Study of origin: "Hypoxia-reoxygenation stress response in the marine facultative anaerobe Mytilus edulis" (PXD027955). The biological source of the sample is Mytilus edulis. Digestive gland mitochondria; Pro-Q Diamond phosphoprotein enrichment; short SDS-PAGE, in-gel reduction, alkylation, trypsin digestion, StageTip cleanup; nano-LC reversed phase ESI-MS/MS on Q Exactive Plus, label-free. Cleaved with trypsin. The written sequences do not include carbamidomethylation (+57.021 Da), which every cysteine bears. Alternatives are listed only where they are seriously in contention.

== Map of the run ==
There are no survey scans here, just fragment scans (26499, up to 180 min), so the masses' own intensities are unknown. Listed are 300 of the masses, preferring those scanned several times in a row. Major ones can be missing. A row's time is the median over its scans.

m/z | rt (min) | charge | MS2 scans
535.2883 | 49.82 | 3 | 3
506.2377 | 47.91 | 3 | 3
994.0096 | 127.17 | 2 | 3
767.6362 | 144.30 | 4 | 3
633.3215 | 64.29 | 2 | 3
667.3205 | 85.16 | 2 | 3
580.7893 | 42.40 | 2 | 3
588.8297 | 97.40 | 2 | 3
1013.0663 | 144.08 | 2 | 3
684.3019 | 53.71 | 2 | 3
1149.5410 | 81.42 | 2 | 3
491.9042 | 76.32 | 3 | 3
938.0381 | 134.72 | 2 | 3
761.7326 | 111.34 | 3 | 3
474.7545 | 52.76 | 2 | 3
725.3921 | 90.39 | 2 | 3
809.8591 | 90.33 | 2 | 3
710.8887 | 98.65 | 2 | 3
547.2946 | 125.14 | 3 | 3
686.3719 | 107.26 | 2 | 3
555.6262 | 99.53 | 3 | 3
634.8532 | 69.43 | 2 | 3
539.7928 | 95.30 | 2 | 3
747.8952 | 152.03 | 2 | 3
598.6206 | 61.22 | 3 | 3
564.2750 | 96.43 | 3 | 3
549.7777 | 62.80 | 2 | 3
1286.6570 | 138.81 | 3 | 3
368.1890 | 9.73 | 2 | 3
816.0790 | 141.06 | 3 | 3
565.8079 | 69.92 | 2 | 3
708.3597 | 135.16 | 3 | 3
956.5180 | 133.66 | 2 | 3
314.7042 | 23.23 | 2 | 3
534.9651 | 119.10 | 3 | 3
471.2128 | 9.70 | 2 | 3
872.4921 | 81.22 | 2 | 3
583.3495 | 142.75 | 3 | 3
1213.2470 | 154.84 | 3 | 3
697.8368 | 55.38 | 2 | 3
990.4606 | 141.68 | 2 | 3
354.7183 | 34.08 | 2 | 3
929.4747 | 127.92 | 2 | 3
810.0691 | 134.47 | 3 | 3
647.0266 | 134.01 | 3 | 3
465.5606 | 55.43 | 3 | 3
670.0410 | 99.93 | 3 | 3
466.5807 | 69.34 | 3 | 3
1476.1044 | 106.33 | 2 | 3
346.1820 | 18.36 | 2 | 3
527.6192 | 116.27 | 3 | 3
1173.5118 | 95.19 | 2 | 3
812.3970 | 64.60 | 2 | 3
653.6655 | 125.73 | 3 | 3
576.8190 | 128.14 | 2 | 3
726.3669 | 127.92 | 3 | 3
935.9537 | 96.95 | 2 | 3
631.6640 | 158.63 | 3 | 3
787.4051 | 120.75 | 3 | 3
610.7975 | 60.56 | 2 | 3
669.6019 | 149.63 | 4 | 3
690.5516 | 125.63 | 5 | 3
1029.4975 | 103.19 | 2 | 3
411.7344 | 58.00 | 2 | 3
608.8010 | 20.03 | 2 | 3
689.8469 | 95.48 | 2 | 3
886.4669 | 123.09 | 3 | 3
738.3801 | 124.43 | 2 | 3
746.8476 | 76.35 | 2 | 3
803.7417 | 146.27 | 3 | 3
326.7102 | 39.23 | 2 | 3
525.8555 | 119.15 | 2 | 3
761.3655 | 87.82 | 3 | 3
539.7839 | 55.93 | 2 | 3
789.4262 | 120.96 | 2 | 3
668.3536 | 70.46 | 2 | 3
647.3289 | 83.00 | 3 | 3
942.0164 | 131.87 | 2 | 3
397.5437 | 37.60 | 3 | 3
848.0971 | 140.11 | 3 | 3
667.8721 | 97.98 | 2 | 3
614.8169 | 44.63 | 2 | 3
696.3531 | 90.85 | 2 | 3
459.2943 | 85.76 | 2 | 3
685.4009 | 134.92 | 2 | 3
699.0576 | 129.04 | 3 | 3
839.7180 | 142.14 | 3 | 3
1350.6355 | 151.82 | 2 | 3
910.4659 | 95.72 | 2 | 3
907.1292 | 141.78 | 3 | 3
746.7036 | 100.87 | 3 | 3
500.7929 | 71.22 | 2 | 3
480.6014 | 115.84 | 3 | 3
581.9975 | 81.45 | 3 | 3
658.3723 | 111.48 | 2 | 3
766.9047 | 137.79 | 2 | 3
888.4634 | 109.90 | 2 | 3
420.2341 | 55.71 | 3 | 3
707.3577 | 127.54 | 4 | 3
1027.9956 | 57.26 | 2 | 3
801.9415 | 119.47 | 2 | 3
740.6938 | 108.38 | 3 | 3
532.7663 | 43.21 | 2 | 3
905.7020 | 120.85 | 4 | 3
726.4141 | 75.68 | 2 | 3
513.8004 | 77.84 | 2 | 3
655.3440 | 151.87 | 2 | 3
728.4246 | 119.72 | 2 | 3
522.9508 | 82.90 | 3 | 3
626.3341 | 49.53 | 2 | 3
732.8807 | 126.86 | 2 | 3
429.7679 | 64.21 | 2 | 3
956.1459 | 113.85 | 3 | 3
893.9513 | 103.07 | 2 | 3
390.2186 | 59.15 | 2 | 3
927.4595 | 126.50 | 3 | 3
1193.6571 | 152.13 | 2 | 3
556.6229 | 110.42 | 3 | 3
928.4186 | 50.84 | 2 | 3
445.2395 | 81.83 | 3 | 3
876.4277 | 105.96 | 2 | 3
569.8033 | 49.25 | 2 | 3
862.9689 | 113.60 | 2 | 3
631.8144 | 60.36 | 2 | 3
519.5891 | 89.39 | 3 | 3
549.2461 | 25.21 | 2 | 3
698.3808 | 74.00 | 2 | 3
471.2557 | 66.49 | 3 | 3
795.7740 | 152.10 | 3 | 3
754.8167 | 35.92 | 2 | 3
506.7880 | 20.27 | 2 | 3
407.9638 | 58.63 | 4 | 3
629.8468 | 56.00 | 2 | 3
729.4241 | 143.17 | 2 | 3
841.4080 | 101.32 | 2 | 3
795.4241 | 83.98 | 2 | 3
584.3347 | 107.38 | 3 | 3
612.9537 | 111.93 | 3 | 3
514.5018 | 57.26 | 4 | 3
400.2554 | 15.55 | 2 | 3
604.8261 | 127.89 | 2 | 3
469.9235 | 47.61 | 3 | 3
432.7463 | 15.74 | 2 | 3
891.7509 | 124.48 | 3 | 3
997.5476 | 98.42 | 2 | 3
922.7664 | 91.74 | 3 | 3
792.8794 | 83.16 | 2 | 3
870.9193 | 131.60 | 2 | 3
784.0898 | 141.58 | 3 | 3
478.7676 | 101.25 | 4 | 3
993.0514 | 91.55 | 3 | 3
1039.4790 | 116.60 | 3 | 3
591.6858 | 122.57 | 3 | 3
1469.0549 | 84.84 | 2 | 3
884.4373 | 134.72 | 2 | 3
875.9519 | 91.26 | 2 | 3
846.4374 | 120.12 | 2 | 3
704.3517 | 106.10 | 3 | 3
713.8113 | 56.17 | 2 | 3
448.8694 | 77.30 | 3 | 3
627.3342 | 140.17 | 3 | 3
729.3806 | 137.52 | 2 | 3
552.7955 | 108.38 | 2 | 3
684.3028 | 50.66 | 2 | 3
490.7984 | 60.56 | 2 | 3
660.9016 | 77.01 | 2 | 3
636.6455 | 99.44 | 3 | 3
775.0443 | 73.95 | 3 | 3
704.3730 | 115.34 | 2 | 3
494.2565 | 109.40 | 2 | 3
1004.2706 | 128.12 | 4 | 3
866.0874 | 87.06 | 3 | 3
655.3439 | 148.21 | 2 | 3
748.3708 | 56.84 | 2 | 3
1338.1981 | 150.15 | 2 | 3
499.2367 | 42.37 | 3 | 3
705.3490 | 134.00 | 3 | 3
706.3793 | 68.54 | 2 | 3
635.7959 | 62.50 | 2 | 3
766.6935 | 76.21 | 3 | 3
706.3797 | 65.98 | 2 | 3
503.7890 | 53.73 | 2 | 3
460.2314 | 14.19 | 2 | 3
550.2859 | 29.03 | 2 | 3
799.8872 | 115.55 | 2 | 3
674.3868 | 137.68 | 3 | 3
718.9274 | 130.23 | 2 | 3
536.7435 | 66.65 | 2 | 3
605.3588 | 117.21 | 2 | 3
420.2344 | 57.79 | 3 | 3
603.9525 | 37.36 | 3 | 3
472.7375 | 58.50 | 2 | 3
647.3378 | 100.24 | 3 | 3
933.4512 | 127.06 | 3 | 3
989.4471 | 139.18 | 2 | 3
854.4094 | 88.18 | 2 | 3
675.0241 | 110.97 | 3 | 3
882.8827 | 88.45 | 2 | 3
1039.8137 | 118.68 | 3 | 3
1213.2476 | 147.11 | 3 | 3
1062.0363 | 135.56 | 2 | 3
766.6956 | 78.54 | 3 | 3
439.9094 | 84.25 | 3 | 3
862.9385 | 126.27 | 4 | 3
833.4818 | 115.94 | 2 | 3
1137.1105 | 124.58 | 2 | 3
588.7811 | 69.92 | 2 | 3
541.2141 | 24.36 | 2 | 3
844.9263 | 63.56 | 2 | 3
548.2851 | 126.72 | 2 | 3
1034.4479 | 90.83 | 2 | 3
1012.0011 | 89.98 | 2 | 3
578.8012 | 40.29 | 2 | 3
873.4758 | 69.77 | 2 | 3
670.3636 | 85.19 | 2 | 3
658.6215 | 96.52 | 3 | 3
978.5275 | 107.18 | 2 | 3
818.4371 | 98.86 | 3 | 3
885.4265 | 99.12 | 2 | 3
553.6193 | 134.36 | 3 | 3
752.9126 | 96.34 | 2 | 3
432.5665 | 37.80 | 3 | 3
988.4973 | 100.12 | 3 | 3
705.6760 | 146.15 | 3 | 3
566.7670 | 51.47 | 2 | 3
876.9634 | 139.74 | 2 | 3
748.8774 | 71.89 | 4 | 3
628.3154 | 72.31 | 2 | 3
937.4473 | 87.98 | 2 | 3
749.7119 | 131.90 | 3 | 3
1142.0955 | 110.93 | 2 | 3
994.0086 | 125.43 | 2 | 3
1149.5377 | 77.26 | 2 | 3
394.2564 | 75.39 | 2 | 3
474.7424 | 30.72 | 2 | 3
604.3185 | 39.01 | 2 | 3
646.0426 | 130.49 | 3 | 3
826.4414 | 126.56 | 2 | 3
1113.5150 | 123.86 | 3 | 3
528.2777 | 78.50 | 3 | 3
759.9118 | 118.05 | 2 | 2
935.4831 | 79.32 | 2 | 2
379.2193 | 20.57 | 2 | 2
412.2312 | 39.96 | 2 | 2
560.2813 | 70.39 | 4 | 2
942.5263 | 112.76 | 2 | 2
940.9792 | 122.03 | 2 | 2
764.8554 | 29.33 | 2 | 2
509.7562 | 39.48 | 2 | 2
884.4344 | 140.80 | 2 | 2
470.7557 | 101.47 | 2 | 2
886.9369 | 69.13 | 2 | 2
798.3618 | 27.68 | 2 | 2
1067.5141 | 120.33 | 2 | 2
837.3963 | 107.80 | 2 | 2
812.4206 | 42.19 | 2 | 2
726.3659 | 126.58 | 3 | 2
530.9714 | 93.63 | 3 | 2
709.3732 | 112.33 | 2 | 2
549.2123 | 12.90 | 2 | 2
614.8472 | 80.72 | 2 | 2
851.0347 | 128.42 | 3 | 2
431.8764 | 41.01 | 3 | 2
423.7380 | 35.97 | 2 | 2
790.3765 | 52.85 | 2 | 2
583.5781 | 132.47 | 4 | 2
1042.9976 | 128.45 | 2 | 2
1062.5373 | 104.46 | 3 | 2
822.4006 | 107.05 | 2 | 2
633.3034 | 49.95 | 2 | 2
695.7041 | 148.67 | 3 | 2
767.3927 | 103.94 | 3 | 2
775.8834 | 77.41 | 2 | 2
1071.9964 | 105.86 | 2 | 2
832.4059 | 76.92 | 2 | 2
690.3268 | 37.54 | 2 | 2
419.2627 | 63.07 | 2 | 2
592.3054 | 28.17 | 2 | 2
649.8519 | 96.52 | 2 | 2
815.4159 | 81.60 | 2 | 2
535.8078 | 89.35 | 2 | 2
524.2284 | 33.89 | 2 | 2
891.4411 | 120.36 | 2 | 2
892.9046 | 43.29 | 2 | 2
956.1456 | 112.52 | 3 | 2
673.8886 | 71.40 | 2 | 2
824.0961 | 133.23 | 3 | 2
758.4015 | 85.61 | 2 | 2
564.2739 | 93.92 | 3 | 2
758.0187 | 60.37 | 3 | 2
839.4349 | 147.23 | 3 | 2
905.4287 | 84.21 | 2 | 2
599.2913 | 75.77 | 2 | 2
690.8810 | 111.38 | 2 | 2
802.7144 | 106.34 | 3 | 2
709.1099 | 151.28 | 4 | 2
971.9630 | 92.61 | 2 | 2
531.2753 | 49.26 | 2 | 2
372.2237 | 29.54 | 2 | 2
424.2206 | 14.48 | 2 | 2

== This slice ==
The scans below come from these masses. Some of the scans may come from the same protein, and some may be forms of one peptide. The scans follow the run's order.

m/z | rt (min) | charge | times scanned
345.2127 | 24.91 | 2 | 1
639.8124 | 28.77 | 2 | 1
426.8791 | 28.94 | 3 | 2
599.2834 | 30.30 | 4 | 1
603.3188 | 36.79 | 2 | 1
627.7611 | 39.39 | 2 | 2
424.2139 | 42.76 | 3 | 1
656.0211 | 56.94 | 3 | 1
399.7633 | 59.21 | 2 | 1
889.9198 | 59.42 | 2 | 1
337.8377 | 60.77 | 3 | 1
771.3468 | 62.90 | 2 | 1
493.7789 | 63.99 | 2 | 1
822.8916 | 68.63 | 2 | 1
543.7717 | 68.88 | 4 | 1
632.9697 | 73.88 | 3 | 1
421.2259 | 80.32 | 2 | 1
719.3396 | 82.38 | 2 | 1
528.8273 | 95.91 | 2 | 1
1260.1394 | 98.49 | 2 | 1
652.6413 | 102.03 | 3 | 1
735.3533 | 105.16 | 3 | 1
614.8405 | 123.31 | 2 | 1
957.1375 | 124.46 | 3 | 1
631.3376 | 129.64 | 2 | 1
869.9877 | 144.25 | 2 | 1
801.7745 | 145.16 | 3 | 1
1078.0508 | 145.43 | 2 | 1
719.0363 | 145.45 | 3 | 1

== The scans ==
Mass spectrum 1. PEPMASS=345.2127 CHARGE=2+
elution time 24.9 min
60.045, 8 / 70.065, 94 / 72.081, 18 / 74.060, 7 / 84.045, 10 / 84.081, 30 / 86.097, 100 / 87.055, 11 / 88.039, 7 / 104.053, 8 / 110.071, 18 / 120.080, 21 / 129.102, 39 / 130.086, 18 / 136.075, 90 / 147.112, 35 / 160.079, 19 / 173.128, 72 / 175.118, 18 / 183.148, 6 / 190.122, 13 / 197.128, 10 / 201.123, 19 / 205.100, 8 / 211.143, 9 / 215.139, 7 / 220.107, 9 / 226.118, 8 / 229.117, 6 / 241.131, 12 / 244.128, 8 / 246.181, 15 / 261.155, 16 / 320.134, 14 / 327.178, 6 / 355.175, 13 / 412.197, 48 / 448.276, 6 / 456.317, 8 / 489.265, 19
Peak annotations: none made
Best match: not identified

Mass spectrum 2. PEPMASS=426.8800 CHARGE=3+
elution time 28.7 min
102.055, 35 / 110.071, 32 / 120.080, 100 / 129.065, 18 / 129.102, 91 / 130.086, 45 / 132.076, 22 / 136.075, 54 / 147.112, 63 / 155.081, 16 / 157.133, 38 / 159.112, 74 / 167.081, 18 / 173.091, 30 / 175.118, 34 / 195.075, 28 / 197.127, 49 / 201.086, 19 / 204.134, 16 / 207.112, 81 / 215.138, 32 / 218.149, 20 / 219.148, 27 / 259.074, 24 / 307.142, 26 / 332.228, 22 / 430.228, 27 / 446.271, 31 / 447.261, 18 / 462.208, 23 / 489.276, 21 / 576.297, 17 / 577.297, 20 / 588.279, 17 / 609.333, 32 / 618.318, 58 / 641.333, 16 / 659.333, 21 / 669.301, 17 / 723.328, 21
Peak annotations: [(147.112, "y1"), (332.228, "y3"), (576.297, "y5"), (723.328, "y6"), (462.208, "y8(2+)"), (129.102, "y1-H2O"), (130.086, "y1-NH3"), (430.228, "y4-NH3"), (659.333, "y6-CH4SO"), (102.055, "a1"), (215.138, "a2")]
Best match: ELIAEM(+15.99)EDGKK
Confidence in the match: 99%

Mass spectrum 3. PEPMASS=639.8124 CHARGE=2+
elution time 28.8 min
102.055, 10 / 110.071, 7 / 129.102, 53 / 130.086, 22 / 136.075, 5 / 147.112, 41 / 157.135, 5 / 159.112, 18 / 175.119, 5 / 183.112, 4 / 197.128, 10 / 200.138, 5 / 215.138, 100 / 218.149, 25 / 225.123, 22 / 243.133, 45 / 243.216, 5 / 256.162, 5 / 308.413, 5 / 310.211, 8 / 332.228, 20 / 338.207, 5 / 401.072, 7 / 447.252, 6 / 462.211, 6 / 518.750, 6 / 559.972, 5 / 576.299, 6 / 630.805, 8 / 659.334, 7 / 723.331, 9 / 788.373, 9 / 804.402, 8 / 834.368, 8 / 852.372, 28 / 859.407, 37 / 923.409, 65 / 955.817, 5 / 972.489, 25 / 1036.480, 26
Same neutral mass as scan 2, in a different charge state and at about the same time. Shared peaks include that scan's y1, y3, y5, y6 and y8(2+).
Peak annotations: [(147.112, "y1"), (332.228, "y3"), (447.252, "y4"), (576.299, "y5"), (723.331, "y6"), (852.372, "y7"), (923.409, "y8"), (462.211, "y8(2+)"), (518.750, "y9(2+)"), (243.133, "b2"), (129.102, "y1-H2O"), (130.086, "y1-NH3"), (659.334, "y6-CH4SO"), (788.373, "y7-CH4SO"), (834.368, "y7-H2O"), (859.407, "y8-CH4SO"), (972.489, "y9-CH4SO"), (225.123, "b2-H2O"), (338.207, "b3-H2O"), (102.055, "a1"), (215.138, "a2"), (630.805, "precursor-H2O(2+)")]
Best match: ELIAEM(+15.99)EDGKK
Confidence in the match: 99%

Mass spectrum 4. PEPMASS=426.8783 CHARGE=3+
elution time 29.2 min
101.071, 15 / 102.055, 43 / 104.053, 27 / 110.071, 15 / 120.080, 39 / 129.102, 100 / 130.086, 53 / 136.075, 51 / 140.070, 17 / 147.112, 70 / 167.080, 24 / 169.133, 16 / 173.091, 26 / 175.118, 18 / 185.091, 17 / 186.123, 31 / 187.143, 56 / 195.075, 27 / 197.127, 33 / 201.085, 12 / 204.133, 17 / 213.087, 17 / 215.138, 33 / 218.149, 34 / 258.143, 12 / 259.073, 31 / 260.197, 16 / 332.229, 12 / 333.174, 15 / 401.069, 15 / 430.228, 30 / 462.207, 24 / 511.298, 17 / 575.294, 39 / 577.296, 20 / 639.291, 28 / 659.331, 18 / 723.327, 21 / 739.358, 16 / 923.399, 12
The same neutral mass as scan 3, in a different charge state and at about the same time. Recurring here: scan 3's y1, y3, y6, y8 and y8(2+).
Peak annotations: [(147.112, "y1"), (332.229, "y3"), (723.327, "y6"), (923.399, "y8"), (462.207, "y8(2+)"), (575.294, "y10(2+)"), (129.102, "y1-H2O"), (130.086, "y1-NH3"), (430.228, "y4-NH3"), (659.331, "y6-CH4SO"), (102.055, "a1"), (215.138, "a2"), (104.053, "immonium M")]
Best match: ELIAEM(+15.99)EDGKK
Confidence in the match: 98%

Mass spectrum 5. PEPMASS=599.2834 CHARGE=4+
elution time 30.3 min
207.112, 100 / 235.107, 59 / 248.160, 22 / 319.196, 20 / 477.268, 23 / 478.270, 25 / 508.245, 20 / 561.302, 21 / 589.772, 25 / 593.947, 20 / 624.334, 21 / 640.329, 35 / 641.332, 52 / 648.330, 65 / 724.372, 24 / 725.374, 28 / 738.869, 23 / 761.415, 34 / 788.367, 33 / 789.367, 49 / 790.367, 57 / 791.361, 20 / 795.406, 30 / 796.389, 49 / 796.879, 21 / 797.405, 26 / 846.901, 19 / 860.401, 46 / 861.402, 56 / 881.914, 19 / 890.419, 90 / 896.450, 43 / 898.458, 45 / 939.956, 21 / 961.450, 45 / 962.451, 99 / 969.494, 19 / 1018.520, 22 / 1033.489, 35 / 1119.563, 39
Peak annotations: [(561.302, "y4"), (648.330, "y5"), (761.415, "y6"), (1018.520, "y8"), (1119.563, "y9"), (624.334, "y10(2+)"), (738.869, "y12(2+)"), (796.389, "y13(2+)"), (846.901, "y14(2+)"), (890.419, "y15(2+)"), (593.947, "y15(3+)"), (939.956, "y16(2+)"), (881.914, "y15-NH3(2+)")]
Best match: ANNNTVSTDNDKTEQLSEKER via the M+1 peak
Confidence in the match: 55%
Other possibilities: AN(+0.98)NNTVSTDNDKTEQLSEKER (prob. 20%); ANNN(+0.98)TVSTDNDKTEQLSEKER (prob. 10%); ANN(+0.98)NTVSTDNDKTEQLSEKER (prob. 10%)
Either deamidation, or the instrument picked a heavier isotope.

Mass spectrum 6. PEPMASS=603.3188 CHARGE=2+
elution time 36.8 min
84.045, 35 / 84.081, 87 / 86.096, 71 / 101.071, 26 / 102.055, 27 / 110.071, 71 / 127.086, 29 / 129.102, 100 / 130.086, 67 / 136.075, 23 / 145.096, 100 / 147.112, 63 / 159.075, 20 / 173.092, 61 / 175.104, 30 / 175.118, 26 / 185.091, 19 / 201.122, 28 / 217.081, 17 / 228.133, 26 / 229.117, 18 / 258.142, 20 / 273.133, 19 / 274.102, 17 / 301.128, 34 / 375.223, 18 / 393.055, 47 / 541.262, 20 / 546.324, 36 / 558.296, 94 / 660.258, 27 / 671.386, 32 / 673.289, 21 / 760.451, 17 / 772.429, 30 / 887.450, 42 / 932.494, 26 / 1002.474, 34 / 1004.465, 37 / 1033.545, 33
Peak annotations: [(147.112, "y1"), (546.324, "y5"), (760.451, "y7"), (932.494, "y9"), (1033.545, "y10"), (173.092, "b2"), (129.102, "y1-H2O"), (130.086, "y1-NH3"), (258.142, "y2-NH3"), (145.096, "a2"), (274.102, "internal TGD"), (84.045, "immonium Q-NH3"), (84.081, "immonium K-NH3"), (86.096, "immonium L/I"), (101.071, "immonium Q")]
Best match: TATGDTITAVQK
Confidence in the match: 90%

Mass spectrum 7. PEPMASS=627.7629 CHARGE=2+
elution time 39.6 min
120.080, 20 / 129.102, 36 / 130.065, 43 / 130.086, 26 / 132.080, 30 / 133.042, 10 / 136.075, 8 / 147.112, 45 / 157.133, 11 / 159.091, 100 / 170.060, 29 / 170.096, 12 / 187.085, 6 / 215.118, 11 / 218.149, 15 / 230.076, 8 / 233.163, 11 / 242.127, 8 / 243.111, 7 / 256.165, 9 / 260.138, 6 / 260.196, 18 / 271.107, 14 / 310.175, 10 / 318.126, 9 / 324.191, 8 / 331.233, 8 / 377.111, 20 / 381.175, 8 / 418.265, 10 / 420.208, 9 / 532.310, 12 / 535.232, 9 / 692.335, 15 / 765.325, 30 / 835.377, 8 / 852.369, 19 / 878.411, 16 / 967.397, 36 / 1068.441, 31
Peak annotations: [(147.112, "y1"), (260.196, "y2"), (331.233, "y3"), (418.265, "y4"), (532.310, "y5"), (692.335, "y6"), (852.369, "y7"), (967.397, "y8"), (1068.441, "y9"), (129.102, "y1-H2O"), (130.086, "y1-NH3"), (260.138, "a2"), (133.042, "immonium C(cam)"), (159.091, "immonium W")]
Best match: WTDCCNSAIK
Confidence in the match: 99%
Probably mixed in: DNM(+15.99)ITEDSDAK [z=2] - y2 218.149, b2 230.076, b3 377.111, y4 420.208, y5 535.232, y7 765.325, y8 878.411

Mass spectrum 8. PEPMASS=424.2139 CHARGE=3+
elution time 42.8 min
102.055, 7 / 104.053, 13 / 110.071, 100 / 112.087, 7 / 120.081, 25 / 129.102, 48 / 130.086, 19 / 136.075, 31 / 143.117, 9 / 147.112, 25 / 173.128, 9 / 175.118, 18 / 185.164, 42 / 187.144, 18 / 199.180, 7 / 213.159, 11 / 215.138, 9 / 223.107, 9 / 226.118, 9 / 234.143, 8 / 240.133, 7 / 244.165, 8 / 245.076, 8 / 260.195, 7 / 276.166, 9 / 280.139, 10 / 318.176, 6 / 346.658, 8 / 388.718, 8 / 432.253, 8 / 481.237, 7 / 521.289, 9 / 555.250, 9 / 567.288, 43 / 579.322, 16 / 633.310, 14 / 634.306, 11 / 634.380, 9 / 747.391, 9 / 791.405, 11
Peak annotations: [(175.118, "y1"), (432.253, "y4"), (579.322, "y5"), (791.405, "y7"), (567.288, "y10(2+)"), (346.658, "b6(2+)"), (280.139, "b5-H2O(2+)"), (102.055, "immonium E"), (110.071, "immonium H"), (112.087, "immonium R-NH3"), (120.081, "immonium F")]
Best match: HGERPDFSLGR
Confidence in the match: 99%

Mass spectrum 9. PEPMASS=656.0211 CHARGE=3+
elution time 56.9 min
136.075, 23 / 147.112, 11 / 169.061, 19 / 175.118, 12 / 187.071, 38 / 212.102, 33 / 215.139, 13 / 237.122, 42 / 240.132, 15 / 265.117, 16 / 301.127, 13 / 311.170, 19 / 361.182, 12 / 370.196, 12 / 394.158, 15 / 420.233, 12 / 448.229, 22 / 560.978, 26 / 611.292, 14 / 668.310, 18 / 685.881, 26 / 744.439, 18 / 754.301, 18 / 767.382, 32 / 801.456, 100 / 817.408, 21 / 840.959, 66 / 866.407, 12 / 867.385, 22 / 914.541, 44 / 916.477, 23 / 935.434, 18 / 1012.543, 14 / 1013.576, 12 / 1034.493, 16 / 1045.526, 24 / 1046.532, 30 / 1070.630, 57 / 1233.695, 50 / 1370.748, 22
Peak annotations: [(147.112, "y1"), (744.439, "y7"), (801.456, "y8"), (914.541, "y9"), (1070.630, "y11"), (1233.695, "y12"), (1370.748, "y13"), (685.881, "y13(2+)"), (840.959, "y16(2+)"), (560.978, "y16(3+)"), (187.071, "b2"), (169.061, "b2-H2O"), (935.434, "b9-H2O"), (1034.493, "b10-H2O"), (212.102, "internal PN"), (301.127, "internal HY"), (311.170, "internal VPN"), (448.229, "internal PNVH"), (611.292, "internal PNVHY"), (668.310, "internal PNVHYG"), (136.075, "immonium Y")]
Best match: EGVPNVHYGVIGSGRPVTK
Confidence in the match: 99%

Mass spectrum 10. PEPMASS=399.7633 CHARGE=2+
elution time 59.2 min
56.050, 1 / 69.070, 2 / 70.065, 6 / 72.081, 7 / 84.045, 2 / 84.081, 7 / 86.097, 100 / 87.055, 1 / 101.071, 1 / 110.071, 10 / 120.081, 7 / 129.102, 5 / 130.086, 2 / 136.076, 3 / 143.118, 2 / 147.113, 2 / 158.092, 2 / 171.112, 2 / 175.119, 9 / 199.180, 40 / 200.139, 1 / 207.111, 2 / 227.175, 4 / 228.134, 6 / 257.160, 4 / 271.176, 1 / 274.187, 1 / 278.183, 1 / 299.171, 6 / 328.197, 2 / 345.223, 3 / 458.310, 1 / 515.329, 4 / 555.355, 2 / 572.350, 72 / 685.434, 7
Peak annotations: [(175.119, "y1"), (274.187, "y2"), (345.223, "y3"), (458.310, "y4"), (515.329, "y5"), (572.350, "y6"), (685.434, "y7"), (227.175, "b2"), (158.092, "y1-NH3"), (257.160, "y2-NH3"), (328.197, "y3-NH3"), (199.180, "a2"), (143.118, "internal IG-CO"), (171.112, "internal IG"), (228.134, "internal IGG"), (299.171, "internal GGLA"), (72.081, "immonium V"), (86.097, "immonium L/I")]
Best match: LIGGLAVR
Confidence in the match: 99%

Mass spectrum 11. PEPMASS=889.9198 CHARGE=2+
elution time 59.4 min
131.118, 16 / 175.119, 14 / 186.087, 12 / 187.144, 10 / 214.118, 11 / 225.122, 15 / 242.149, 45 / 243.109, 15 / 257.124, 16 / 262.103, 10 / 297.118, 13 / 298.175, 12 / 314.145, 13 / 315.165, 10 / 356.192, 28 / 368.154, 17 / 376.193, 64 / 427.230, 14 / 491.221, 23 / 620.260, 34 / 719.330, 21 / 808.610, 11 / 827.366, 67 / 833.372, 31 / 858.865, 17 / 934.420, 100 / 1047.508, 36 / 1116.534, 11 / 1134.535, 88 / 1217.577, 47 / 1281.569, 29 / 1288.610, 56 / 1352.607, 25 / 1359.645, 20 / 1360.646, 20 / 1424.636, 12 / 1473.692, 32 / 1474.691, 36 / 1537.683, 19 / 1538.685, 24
Peak annotations: [(175.119, "y1"), (376.193, "y3"), (491.221, "y4"), (620.260, "y5"), (719.330, "y6"), (833.372, "y7"), (934.420, "y8"), (1047.508, "y9"), (1134.535, "y10"), (1281.569, "y11"), (1352.607, "y12"), (1537.683, "y14"), (242.149, "b2"), (356.192, "b3"), (427.230, "b4"), (1288.610, "b12"), (1116.534, "y10-H2O"), (1217.577, "y11-CH4SO"), (1359.645, "y13-CH4SO"), (1473.692, "y14-CH4SO"), (225.122, "b2-NH3"), (186.087, "internal NA"), (214.118, "internal NV"), (243.109, "internal QN"), (257.124, "internal NAA"), (314.145, "internal QNA"), (315.165, "internal TNV"), (1360.646, "y13-CH4SO 13C"), (1474.691, "y14-CH4SO 13C"), (1538.685, "y14 13C")]
Best match: IQNAAM(+15.99)SITNVEDSNR
Confidence in the match: 99%

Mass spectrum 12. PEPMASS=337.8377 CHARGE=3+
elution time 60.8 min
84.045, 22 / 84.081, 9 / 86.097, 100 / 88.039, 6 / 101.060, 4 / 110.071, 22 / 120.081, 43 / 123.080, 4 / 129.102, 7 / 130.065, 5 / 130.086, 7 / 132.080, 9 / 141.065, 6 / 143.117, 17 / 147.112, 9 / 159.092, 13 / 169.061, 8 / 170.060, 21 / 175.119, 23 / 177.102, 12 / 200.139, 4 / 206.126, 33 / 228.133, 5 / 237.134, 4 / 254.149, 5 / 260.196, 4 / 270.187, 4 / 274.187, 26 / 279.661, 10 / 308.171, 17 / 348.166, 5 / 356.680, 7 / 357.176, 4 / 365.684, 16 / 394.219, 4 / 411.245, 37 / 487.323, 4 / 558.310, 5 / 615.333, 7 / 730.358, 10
Peak annotations: [(175.119, "y1"), (274.187, "y2"), (411.245, "y3"), (206.126, "y3(2+)"), (730.358, "y6"), (365.684, "y6(2+)"), (394.219, "y3-NH3"), (356.680, "y6-H2O(2+)"), (357.176, "y6-NH3(2+)"), (254.149, "a3"), (110.071, "immonium H")]
Best match: (+42.01)-AAPM(+15.99)ATHVR
Confidence in the match: 80%

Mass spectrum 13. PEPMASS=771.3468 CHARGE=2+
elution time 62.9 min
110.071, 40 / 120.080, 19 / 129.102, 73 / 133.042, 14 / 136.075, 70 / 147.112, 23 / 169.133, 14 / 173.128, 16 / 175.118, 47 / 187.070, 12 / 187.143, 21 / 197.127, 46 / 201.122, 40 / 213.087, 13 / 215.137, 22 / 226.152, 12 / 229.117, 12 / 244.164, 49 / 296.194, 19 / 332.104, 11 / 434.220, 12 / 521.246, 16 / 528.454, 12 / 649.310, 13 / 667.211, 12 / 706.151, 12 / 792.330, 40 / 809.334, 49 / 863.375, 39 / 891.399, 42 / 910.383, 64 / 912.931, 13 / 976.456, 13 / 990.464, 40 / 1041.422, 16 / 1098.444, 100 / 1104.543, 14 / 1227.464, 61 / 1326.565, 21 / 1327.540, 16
Peak annotations: [(175.118, "y1"), (434.220, "y3"), (521.246, "y4"), (649.310, "y5"), (809.334, "y6"), (910.383, "y7"), (1041.422, "y8"), (1098.444, "y9"), (1326.565, "y11"), (215.137, "b2"), (197.127, "b2-H2O"), (296.194, "b3-H2O"), (187.143, "a2"), (133.042, "immonium C(cam)")]
Best match: ITVEGMTCQSCVR via the M+1 peak
Confidence in the match: 99%

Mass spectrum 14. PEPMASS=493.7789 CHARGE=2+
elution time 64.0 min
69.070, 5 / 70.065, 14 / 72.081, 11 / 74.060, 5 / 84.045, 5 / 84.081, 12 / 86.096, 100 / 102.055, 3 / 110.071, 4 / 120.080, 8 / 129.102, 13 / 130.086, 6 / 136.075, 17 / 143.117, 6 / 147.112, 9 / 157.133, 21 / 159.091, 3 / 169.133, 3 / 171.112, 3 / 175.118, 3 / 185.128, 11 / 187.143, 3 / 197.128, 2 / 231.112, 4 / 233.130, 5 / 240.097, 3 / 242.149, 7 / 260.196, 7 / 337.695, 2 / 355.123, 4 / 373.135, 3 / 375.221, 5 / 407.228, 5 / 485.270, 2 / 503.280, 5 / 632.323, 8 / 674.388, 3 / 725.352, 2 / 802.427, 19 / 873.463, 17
Peak annotations: [(147.112, "y1"), (260.196, "y2"), (375.221, "y3"), (503.280, "y4"), (632.323, "y5"), (802.427, "y7"), (873.463, "y8"), (185.128, "b2"), (242.149, "b3"), (129.102, "y1-H2O"), (130.086, "y1-NH3"), (485.270, "y4-H2O"), (157.133, "a2"), (143.117, "internal GL-CO"), (171.112, "internal GL"), (355.123, "internal EQD-H2O"), (373.135, "internal EQD"), (84.045, "immonium E-H2O"), (84.081, "immonium K-NH3"), (86.096, "immonium L/I"), (102.055, "immonium E")]
Best match: IAGLEQDLK
Confidence in the match: 99%

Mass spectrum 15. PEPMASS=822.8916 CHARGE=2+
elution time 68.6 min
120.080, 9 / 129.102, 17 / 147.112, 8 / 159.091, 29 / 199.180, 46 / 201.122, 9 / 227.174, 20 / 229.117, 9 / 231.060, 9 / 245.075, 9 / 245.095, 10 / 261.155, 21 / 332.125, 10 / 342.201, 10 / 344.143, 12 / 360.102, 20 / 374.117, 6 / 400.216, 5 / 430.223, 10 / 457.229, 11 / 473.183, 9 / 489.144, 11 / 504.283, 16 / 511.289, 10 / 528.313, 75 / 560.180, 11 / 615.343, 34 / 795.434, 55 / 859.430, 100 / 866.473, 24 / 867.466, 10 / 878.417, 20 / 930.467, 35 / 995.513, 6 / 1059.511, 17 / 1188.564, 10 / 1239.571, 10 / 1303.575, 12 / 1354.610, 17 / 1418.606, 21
Peak annotations: [(147.112, "y1"), (261.155, "y2"), (528.313, "y5"), (615.343, "y6"), (859.430, "y8"), (430.223, "y8(2+)"), (930.467, "y9"), (1059.511, "y10"), (1303.575, "y12"), (1418.606, "y13"), (227.174, "b2"), (342.201, "b3"), (457.229, "b4"), (129.102, "y1-H2O"), (511.289, "y5-NH3"), (795.434, "y8-CH4SO"), (866.473, "y9-CH4SO"), (995.513, "y10-CH4SO"), (1354.610, "y13-CH4SO"), (199.180, "a2"), (201.122, "internal LD-CO"), (229.117, "internal LD"), (231.060, "internal DD"), (245.075, "internal DE"), (245.095, "internal PM(+15.99)"), (332.125, "internal PM(+15.99)S"), (344.143, "internal LDD"), (360.102, "internal DDE"), (374.117, "internal DEE"), (473.183, "internal LDDE"), (489.144, "internal DDEE")]
Best match: LLDDEEAPM(+15.99)SPGINK
Confidence in the match: 99%

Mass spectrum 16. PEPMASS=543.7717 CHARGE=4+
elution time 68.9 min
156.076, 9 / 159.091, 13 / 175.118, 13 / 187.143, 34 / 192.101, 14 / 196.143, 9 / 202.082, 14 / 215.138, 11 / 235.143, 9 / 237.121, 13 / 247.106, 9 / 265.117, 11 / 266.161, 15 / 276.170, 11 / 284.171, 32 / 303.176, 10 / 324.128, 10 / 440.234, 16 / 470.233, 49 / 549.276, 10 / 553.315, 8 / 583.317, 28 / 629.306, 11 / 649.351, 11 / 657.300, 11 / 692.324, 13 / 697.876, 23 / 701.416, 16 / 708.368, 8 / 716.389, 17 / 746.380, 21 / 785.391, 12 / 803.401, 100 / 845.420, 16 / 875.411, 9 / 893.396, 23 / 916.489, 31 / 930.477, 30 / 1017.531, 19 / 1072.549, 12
Peak annotations: [(284.171, "y2"), (470.233, "y4"), (583.317, "y5"), (746.380, "y6"), (803.401, "y7"), (916.489, "y8"), (1017.531, "y9"), (276.170, "b2"), (692.324, "b6"), (893.396, "b8"), (266.161, "y2-H2O"), (785.391, "y7-H2O"), (187.143, "internal TI-CO"), (202.082, "internal SN"), (215.138, "internal TI"), (237.121, "internal YT-CO"), (247.106, "internal YT-H2O"), (265.117, "internal YT"), (324.128, "internal GEH")]
Best match: FKTEGESNVYTIGYIGEHK
Confidence in the match: 99%

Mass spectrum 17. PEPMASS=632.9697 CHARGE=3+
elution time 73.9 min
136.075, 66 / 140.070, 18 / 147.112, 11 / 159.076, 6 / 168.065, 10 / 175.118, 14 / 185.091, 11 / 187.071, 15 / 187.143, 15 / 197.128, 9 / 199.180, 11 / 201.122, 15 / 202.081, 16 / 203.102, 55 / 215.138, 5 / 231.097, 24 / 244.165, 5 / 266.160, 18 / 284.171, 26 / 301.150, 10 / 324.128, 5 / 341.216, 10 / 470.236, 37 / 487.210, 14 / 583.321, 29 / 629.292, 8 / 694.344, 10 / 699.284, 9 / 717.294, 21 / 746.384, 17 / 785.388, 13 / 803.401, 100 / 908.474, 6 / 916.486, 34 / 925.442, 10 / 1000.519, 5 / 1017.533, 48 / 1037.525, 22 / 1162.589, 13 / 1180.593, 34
Compared with scan 16, this peptide measures about 275.17 Da lighter. The peaks in common include that scan's y2, y4, y5, y6, y7, y8 and y9.
Peak annotations: [(147.112, "y1"), (284.171, "y2"), (470.236, "y4"), (583.321, "y5"), (746.384, "y6"), (803.401, "y7"), (916.486, "y8"), (1017.533, "y9"), (1180.593, "y10"), (231.097, "b2"), (717.294, "b7"), (266.160, "y2-H2O"), (785.388, "y7-H2O"), (1000.519, "y9-NH3"), (1162.589, "y10-H2O"), (699.284, "b7-H2O"), (203.102, "a2"), (159.076, "internal EG-CO"), (187.071, "internal EG"), (187.143, "internal TI-CO"), (197.128, "internal TI-H2O"), (202.081, "internal SN"), (215.138, "internal TI"), (301.150, "internal SNV"), (324.128, "internal GEH"), (136.075, "immonium Y")]
Best match: TEGESNVYTIGYIGEHK
Confidence in the match: 99%

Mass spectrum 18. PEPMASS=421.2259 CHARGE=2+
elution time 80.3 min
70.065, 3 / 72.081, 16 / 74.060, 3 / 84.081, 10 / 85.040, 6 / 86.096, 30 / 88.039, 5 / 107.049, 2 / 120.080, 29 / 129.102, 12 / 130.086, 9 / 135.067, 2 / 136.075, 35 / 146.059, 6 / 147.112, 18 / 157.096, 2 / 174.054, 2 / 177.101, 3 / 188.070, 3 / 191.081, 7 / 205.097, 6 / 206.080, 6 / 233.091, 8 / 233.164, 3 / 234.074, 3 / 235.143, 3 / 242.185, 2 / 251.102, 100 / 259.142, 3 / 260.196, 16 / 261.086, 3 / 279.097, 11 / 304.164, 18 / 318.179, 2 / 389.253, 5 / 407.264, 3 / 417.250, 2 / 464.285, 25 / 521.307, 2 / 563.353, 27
Peak annotations: [(147.112, "y1"), (260.196, "y2"), (407.264, "y3"), (464.285, "y4"), (563.353, "y5"), (279.097, "b2"), (129.102, "y1-H2O"), (130.086, "y1-NH3"), (242.185, "y2-H2O"), (389.253, "y3-H2O"), (261.086, "b2-H2O"), (88.039, "a1"), (251.102, "a2"), (157.096, "internal VG"), (177.101, "internal GF-CO"), (205.097, "internal GF"), (304.164, "internal VGF"), (318.179, "internal GFI"), (417.250, "internal VGFI"), (72.081, "immonium V"), (84.081, "immonium K-NH3"), (86.096, "immonium L/I"), (120.080, "immonium F"), (136.075, "immonium Y")]
Best match: DYVGFIK
Confidence in the match: 99%

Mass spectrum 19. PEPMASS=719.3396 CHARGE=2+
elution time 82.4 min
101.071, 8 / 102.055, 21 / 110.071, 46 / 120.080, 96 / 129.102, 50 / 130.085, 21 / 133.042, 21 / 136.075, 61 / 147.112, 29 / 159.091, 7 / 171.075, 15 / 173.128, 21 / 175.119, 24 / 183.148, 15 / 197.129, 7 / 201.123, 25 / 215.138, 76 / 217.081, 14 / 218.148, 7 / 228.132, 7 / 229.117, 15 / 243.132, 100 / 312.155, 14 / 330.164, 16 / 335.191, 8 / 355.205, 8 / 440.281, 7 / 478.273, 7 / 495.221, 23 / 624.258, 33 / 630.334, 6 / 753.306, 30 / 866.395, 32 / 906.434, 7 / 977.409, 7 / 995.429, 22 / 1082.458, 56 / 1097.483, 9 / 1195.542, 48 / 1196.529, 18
Peak annotations: [(147.112, "y1"), (335.191, "y3"), (495.221, "y4"), (624.258, "y5"), (753.306, "y6"), (866.395, "y7"), (995.429, "y8"), (1082.458, "y9"), (1195.542, "y10"), (243.132, "b2"), (129.102, "y1-H2O"), (130.085, "y1-NH3"), (977.409, "y8-H2O"), (215.138, "a2"), (173.128, "internal LS-CO"), (201.123, "internal LS"), (217.081, "internal SE"), (312.155, "internal ELS-H2O"), (330.164, "internal ELS"), (102.055, "immonium E"), (133.042, "immonium C(cam)")]
Best match: IELSELEECSTK
Confidence in the match: 99%

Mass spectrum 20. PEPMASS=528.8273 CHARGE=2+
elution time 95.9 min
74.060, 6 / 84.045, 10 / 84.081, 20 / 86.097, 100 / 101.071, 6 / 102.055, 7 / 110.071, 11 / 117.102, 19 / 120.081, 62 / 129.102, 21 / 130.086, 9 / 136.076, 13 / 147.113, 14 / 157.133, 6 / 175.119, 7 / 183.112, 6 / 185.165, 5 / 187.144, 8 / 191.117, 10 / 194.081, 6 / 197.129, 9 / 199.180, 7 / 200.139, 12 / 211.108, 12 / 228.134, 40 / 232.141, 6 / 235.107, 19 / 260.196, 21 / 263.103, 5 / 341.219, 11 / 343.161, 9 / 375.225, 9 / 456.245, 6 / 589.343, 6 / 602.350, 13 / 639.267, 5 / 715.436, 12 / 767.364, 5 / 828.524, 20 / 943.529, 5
Peak annotations: [(147.113, "y1"), (260.196, "y2"), (375.225, "y3"), (602.350, "y5"), (715.436, "y6"), (828.524, "y7"), (228.134, "b2"), (341.219, "b3"), (129.102, "y1-H2O"), (130.086, "y1-NH3"), (211.108, "b2-NH3"), (200.139, "a2"), (343.161, "internal NLD"), (456.245, "internal INLD"), (84.045, "immonium Q-NH3"), (84.081, "immonium K-NH3"), (86.097, "immonium L/I"), (101.071, "immonium Q")]
Best match: VQLINLDLK via the M+1 peak
Confidence in the match: 98%

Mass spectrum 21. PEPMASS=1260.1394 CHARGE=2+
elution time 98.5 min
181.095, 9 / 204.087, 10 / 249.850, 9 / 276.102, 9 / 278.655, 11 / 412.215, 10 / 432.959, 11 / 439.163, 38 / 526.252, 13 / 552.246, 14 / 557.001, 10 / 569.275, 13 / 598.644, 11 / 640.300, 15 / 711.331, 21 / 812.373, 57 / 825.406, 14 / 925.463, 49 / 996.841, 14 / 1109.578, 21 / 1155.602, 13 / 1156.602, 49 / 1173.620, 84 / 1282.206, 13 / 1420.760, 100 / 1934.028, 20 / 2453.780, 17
Peak annotations: [(526.252, "y4"), (640.300, "y5"), (711.331, "y6"), (812.373, "y7"), (925.463, "y8"), (1109.578, "y10"), (1420.760, "y13"), (276.102, "b2"), (569.275, "b5-H2O"), (825.406, "b8-H2O")]
Best match: QM(+15.99)PTIAANQQPTIAIITANYSEK
Confidence in the match: 90%

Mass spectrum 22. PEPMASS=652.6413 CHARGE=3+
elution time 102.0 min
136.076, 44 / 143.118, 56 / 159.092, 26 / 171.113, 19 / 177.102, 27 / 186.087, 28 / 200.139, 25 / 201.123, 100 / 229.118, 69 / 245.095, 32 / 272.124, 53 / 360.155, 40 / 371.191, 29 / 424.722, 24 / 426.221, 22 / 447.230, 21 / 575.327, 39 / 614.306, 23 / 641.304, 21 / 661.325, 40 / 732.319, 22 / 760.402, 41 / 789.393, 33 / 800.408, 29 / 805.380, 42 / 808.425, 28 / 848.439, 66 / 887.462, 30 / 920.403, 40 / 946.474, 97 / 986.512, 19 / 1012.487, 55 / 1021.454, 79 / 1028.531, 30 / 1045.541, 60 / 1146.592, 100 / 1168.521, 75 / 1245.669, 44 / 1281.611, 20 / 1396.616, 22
Peak annotations: [(447.230, "y4"), (575.327, "y5"), (805.380, "y7"), (920.403, "y8"), (1021.454, "y9"), (1168.521, "y10"), (1281.611, "y11"), (641.304, "y11(2+)"), (1396.616, "y12"), (171.113, "b2"), (143.118, "a2"), (200.139, "a3")]
Best match: GLGFNADLFTDDDKNASR
Confidence in the match: 99%

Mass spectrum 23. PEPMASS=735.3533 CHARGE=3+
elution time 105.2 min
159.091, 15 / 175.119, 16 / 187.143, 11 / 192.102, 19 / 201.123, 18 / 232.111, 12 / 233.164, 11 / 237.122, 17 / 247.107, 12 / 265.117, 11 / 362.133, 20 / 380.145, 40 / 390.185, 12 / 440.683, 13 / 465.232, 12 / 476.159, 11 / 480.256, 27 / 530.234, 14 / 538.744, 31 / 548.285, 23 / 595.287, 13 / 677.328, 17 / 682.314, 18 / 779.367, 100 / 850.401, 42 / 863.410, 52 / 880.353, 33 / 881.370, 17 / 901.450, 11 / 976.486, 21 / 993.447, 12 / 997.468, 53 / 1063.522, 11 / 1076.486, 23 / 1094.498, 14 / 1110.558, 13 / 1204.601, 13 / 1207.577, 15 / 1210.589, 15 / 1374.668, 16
Peak annotations: [(175.119, "y1"), (480.256, "y4"), (595.287, "y5"), (682.314, "y6"), (779.367, "y7"), (390.185, "y7(2+)"), (850.401, "y8"), (997.468, "y9"), (1110.558, "y10"), (880.353, "b7"), (440.683, "b7(2+)"), (993.447, "b8"), (1094.498, "b9"), (1207.577, "b10"), (1076.486, "b9-H2O"), (538.744, "b9-H2O(2+)")]
Best match: M(+15.99)FRDEGQLTLFAPSDSAFR
Confidence in the match: 99%

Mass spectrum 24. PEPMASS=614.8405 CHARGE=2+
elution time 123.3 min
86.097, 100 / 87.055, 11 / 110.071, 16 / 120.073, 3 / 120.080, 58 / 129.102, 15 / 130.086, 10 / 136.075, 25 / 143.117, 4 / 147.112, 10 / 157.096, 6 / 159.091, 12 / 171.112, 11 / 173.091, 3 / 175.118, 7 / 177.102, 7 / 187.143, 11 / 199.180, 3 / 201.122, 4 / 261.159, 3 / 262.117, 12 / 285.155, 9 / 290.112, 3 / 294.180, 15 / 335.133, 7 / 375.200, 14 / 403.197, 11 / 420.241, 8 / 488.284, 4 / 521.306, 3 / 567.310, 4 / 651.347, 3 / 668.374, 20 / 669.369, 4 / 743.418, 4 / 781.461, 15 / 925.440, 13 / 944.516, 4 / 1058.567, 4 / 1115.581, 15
Peak annotations: [(147.112, "y1"), (294.180, "y2"), (521.306, "y4"), (668.374, "y5"), (781.461, "y6"), (944.516, "y7"), (1058.567, "y8"), (1115.581, "y9"), (171.112, "b2"), (285.155, "b3"), (129.102, "y1-H2O"), (130.086, "y1-NH3"), (651.347, "y5-NH3"), (143.117, "a2"), (261.159, "internal LF"), (262.117, "internal FN"), (335.133, "internal GNY"), (375.200, "internal LFN"), (488.284, "internal LFNI"), (86.097, "immonium L/I"), (87.055, "immonium N"), (120.080, "immonium F"), (136.075, "immonium Y")]
Best match: IGNYLFNIFK
Confidence in the match: 99%

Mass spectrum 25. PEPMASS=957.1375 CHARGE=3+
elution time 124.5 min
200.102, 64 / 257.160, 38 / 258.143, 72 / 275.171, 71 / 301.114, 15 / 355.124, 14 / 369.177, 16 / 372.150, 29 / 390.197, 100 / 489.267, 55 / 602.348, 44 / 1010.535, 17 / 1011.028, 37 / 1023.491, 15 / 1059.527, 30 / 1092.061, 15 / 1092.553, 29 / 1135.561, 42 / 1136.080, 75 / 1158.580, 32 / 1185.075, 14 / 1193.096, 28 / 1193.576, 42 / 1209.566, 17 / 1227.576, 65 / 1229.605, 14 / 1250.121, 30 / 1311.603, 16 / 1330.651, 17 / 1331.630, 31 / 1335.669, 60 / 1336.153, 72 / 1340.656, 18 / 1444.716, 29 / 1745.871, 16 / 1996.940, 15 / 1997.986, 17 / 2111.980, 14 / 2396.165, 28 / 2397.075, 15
Peak annotations: [(275.171, "y2"), (390.197, "y3"), (489.267, "y4"), (602.348, "y5"), (1023.491, "y8"), (1227.576, "y10"), (1340.656, "y11"), (1010.535, "y17(2+)"), (1092.061, "y18(2+)"), (1135.561, "y19(2+)"), (1193.096, "y20(2+)"), (1335.669, "y23(2+)"), (200.102, "b2"), (372.150, "b4"), (257.160, "y2-H2O"), (258.143, "y2-NH3"), (1209.566, "y10-H2O"), (355.124, "b4-NH3"), (301.114, "internal QGD"), (1092.553, "y18(2+) 13C")]
Best match: AQGDLDSYGRPQLQIGFNCFLVDQK
Confidence in the match: 99%

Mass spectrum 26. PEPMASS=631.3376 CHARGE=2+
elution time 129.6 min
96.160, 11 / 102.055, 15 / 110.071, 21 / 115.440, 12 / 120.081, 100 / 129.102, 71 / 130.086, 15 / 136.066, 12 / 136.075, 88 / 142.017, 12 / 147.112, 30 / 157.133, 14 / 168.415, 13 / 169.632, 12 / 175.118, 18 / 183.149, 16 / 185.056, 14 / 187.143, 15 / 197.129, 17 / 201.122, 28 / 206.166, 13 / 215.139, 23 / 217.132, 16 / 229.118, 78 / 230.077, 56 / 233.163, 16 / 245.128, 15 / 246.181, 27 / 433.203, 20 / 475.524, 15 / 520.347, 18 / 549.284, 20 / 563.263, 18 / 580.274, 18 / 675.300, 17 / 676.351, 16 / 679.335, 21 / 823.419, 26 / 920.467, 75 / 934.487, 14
Peak annotations: [(147.112, "y1"), (246.181, "y2"), (563.263, "y5"), (676.351, "y6"), (823.419, "y7"), (920.467, "y8"), (229.118, "b2"), (129.102, "y1-H2O"), (130.086, "y1-NH3"), (201.122, "a2"), (675.300, "internal PFLSDD"), (120.081, "immonium F")]
Best match: IDLPFLSDDVK
Confidence in the match: 99%

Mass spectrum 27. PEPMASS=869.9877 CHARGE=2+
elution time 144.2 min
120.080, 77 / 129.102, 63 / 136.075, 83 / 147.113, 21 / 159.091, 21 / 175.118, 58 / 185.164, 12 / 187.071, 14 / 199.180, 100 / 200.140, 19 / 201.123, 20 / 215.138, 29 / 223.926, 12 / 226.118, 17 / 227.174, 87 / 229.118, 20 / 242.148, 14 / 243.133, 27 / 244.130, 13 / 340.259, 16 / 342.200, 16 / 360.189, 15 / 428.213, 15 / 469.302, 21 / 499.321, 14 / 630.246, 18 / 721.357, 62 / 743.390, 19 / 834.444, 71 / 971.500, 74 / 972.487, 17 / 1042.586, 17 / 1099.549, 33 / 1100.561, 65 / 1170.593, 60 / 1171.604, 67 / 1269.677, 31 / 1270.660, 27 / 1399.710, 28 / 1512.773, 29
Peak annotations: none made
Best match: no confident match

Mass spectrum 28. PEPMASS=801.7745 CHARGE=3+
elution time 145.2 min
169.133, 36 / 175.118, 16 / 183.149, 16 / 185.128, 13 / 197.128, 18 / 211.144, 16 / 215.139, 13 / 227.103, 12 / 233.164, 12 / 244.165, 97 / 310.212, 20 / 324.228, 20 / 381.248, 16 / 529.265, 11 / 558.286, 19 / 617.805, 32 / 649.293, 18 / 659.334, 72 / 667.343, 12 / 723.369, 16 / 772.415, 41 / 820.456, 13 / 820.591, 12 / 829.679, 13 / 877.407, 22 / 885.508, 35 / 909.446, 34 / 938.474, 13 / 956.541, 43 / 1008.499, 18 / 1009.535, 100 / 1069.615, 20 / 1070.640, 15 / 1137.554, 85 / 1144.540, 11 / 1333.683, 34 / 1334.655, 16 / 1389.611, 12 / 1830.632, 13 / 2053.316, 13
Peak annotations: [(244.165, "y2"), (558.286, "y5"), (659.334, "y6"), (772.415, "y7"), (885.508, "y8"), (956.541, "y9"), (1069.615, "y10"), (723.369, "b6"), (909.446, "b8"), (1008.499, "b9"), (1137.554, "b10"), (617.805, "b11(2+)"), (1333.683, "b12"), (667.343, "b12(2+)"), (233.164, "a2"), (169.133, "internal PV-CO"), (185.128, "internal IA"), (197.128, "internal PV"), (215.139, "internal LT"), (227.103, "internal EP"), (310.212, "internal PVI"), (381.248, "internal PVIA"), (649.293, "internal PHEVAD")]
Best match: LFPHEVADVEPVIALLTAQDPK via the M+1 peak
Confidence in the match: 99%

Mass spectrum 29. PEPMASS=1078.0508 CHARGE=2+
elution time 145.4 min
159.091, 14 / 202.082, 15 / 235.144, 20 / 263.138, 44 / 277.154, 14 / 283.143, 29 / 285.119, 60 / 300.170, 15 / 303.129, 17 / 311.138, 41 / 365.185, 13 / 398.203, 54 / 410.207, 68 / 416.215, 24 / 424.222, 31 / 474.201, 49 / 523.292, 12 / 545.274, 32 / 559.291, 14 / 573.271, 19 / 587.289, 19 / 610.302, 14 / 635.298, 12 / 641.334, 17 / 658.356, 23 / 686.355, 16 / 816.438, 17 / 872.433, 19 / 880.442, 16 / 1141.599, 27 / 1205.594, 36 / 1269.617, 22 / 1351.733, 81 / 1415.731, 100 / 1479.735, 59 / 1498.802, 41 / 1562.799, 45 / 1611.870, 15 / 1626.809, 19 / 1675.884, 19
Peak annotations: [(1269.617, "y10"), (635.298, "y10(2+)"), (1479.735, "y12"), (1626.809, "y13"), (202.082, "b2"), (303.129, "b3"), (416.215, "b4"), (1205.594, "y10-CH4SO"), (1415.731, "y12-CH4SO"), (1562.799, "y13-CH4SO"), (1675.884, "y14-CH4SO"), (285.119, "b3-H2O"), (398.203, "b4-H2O"), (658.356, "b6-H2O")]
Best match: NSTIIFPLPIDLM(+15.99)QSFM(+15.99)R
Confidence in the match: 90%

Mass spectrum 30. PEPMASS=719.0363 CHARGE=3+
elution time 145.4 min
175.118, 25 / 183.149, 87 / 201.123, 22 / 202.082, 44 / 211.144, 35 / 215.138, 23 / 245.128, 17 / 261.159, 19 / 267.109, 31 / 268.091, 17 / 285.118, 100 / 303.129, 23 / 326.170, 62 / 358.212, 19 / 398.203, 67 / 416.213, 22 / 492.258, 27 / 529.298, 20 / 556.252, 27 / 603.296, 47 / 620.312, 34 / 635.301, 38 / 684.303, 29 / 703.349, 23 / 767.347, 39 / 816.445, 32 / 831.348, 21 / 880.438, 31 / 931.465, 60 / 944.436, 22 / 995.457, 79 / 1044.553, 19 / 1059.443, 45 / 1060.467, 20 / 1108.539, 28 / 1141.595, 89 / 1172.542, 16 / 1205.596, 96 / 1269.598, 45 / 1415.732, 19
Same neutral mass as scan 29, at another charge and at about the same time. Shared peaks include scan 29's b2, b3, b4, y10 and y10(2+).
Peak annotations: [(175.118, "y1"), (556.252, "y4"), (684.303, "y5"), (831.348, "y6"), (944.436, "y7"), (1172.542, "y9"), (1269.598, "y10"), (635.301, "y10(2+)"), (202.082, "b2"), (303.129, "b3"), (416.213, "b4"), (529.298, "b5"), (492.258, "y4-CH4SO"), (620.312, "y5-CH4SO"), (767.347, "y6-CH4SO"), (880.438, "y7-CH4SO"), (995.457, "y8-CH4SO"), (1108.539, "y9-CH4SO"), (1205.596, "y10-CH4SO"), (1415.732, "y12-CH4SO"), (285.118, "b3-H2O"), (398.203, "b4-H2O"), (326.170, "internal PID"), (358.212, "internal IFP")]
Best match: NSTIIFPLPIDLM(+15.99)QSFM(+15.99)R
Confidence in the match: 99%

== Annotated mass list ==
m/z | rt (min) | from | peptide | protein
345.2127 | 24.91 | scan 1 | unknown | -
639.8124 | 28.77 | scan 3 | ELIAEM(+15.99)EDGKK | Winged helix-turn-helix domain-containing protein (A0A8S3RBI2)
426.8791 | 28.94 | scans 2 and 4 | ELIAEM(+15.99)EDGKK | Winged helix-turn-helix domain-containing protein (A0A8S3RBI2)
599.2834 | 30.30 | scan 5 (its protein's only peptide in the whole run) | ANNNTVSTDNDKTEQLSEKER via the M+1 peak (uncertain) | FYB (A0A8S3QEH7) (rests on one peptide)
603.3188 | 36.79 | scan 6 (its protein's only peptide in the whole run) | TATGDTITAVQK | PDZ and LIM domain protein Zasp (A0A8S3RDE2) (rests on one peptide)
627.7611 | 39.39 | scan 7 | WTDCCNSAIK | Uncharacterized protein (A0A8S3UM90)
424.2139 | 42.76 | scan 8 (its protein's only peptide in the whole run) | HGERPDFSLGR | UBASH3 (A0A8S3UPY5) (rests on one peptide)
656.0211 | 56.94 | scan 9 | EGVPNVHYGVIGSGRPVTK | Winged helix-turn-helix domain-containing protein (A0A8S3RBI2)
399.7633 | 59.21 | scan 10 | LIGGLAVR | 40S ribosomal protein S3 (A0A8S3UUA7)
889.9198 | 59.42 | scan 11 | IQNAAM(+15.99)SITNVEDSNR | STOM (A0A8S3QC09)
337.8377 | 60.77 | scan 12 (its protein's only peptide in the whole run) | (+42.01)-AAPM(+15.99)ATHVR (uncertain) | COIL (A0A8S3UAG6), if the peptide is right (rests on one peptide)
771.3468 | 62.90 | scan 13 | ITVEGMTCQSCVR via the M+1 peak | P-type Cu(+) transporter (A0A8S3Q6R1)
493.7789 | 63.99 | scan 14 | IAGLEQDLK | TGFBI (A0A8S3VGV7)
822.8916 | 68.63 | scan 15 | LLDDEEAPM(+15.99)SPGINK | Winged helix-turn-helix domain-containing protein (A0A8S3RBI2)
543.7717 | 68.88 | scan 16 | FKTEGESNVYTIGYIGEHK | Winged helix-turn-helix domain-containing protein (A0A8S3RBI2)
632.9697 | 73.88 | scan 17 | TEGESNVYTIGYIGEHK | Winged helix-turn-helix domain-containing protein (A0A8S3RBI2)
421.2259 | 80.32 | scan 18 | DYVGFIK | Winged helix-turn-helix domain-containing protein (A0A8S3RBI2)
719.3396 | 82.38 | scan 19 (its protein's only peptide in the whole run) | IELSELEECSTK | FYB (A0A8S3QEH7) (rests on one peptide)
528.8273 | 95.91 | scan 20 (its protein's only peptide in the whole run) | VQLINLDLK via the M+1 peak | DPP7 (A0A8S3VBU3) (rests on one peptide)
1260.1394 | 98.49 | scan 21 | QM(+15.99)PTIAANQQPTIAIITANYSEK | Winged helix-turn-helix domain-containing protein (A0A8S3RBI2)
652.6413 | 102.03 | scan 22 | GLGFNADLFTDDDKNASR | P-type Cu(+) transporter (A0A8S3Q6R1)
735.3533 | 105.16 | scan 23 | M(+15.99)FRDEGQLTLFAPSDSAFR | TGFBI (A0A8S3VGV7)
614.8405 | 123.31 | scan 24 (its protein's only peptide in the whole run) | IGNYLFNIFK | Uncharacterized protein (A0A8S3TJN8) (rests on one peptide)
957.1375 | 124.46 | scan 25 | AQGDLDSYGRPQLQIGFNCFLVDQK | Winged helix-turn-helix domain-containing protein (A0A8S3RBI2)
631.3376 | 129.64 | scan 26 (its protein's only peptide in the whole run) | IDLPFLSDDVK | Flavin-containing monooxygenase (A0A8S3UDA5) (rests on one peptide)
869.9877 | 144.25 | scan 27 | unknown | -
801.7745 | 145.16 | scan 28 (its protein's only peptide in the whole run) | LFPHEVADVEPVIALLTAQDPK via the M+1 peak | TBCD (A0A8S3R9D9) (rests on one peptide)
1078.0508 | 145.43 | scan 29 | NSTIIFPLPIDLM(+15.99)QSFM(+15.99)R | STOM (A0A8S3QC09)
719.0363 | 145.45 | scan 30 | NSTIIFPLPIDLM(+15.99)QSFM(+15.99)R | STOM (A0A8S3QC09)

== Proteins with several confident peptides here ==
- Scans 2, 3, 4, 9, 15, 16, 17, 18, 21 and 25: 8 peptides of Winged helix-turn-helix domain-containing protein (MEDL_20272, A0A8S3RBI2). These scans cover residues 91-115, 179-185, 208-222, 275-285, 303-325, 341-359 and 534-552 of its 635 residues.
- Scans 5 and 19: 2 peptides of FYB (MEDL_8985, A0A8S3QEH7). These scans cover residues 133-153 and 184-195 of its 291 residues.
- Scans 11, 29 and 30: 2 peptides of STOM (MEDL_7765, A0A8S3QC09). These scans cover residues 372-387 and 510-527 of its 540 residues.
- Scans 13 and 22: 2 peptides of P-type Cu(+) transporter (MEDL_5641, A0A8S3Q6R1). These scans cover residues 206-218 and 614-631 of its 1473 residues.
- Scans 14 and 23: 2 peptides of TGFBI (MEDL_67312, A0A8S3VGV7). These scans cover residues 207-215 and 366-384 of its 781 residues.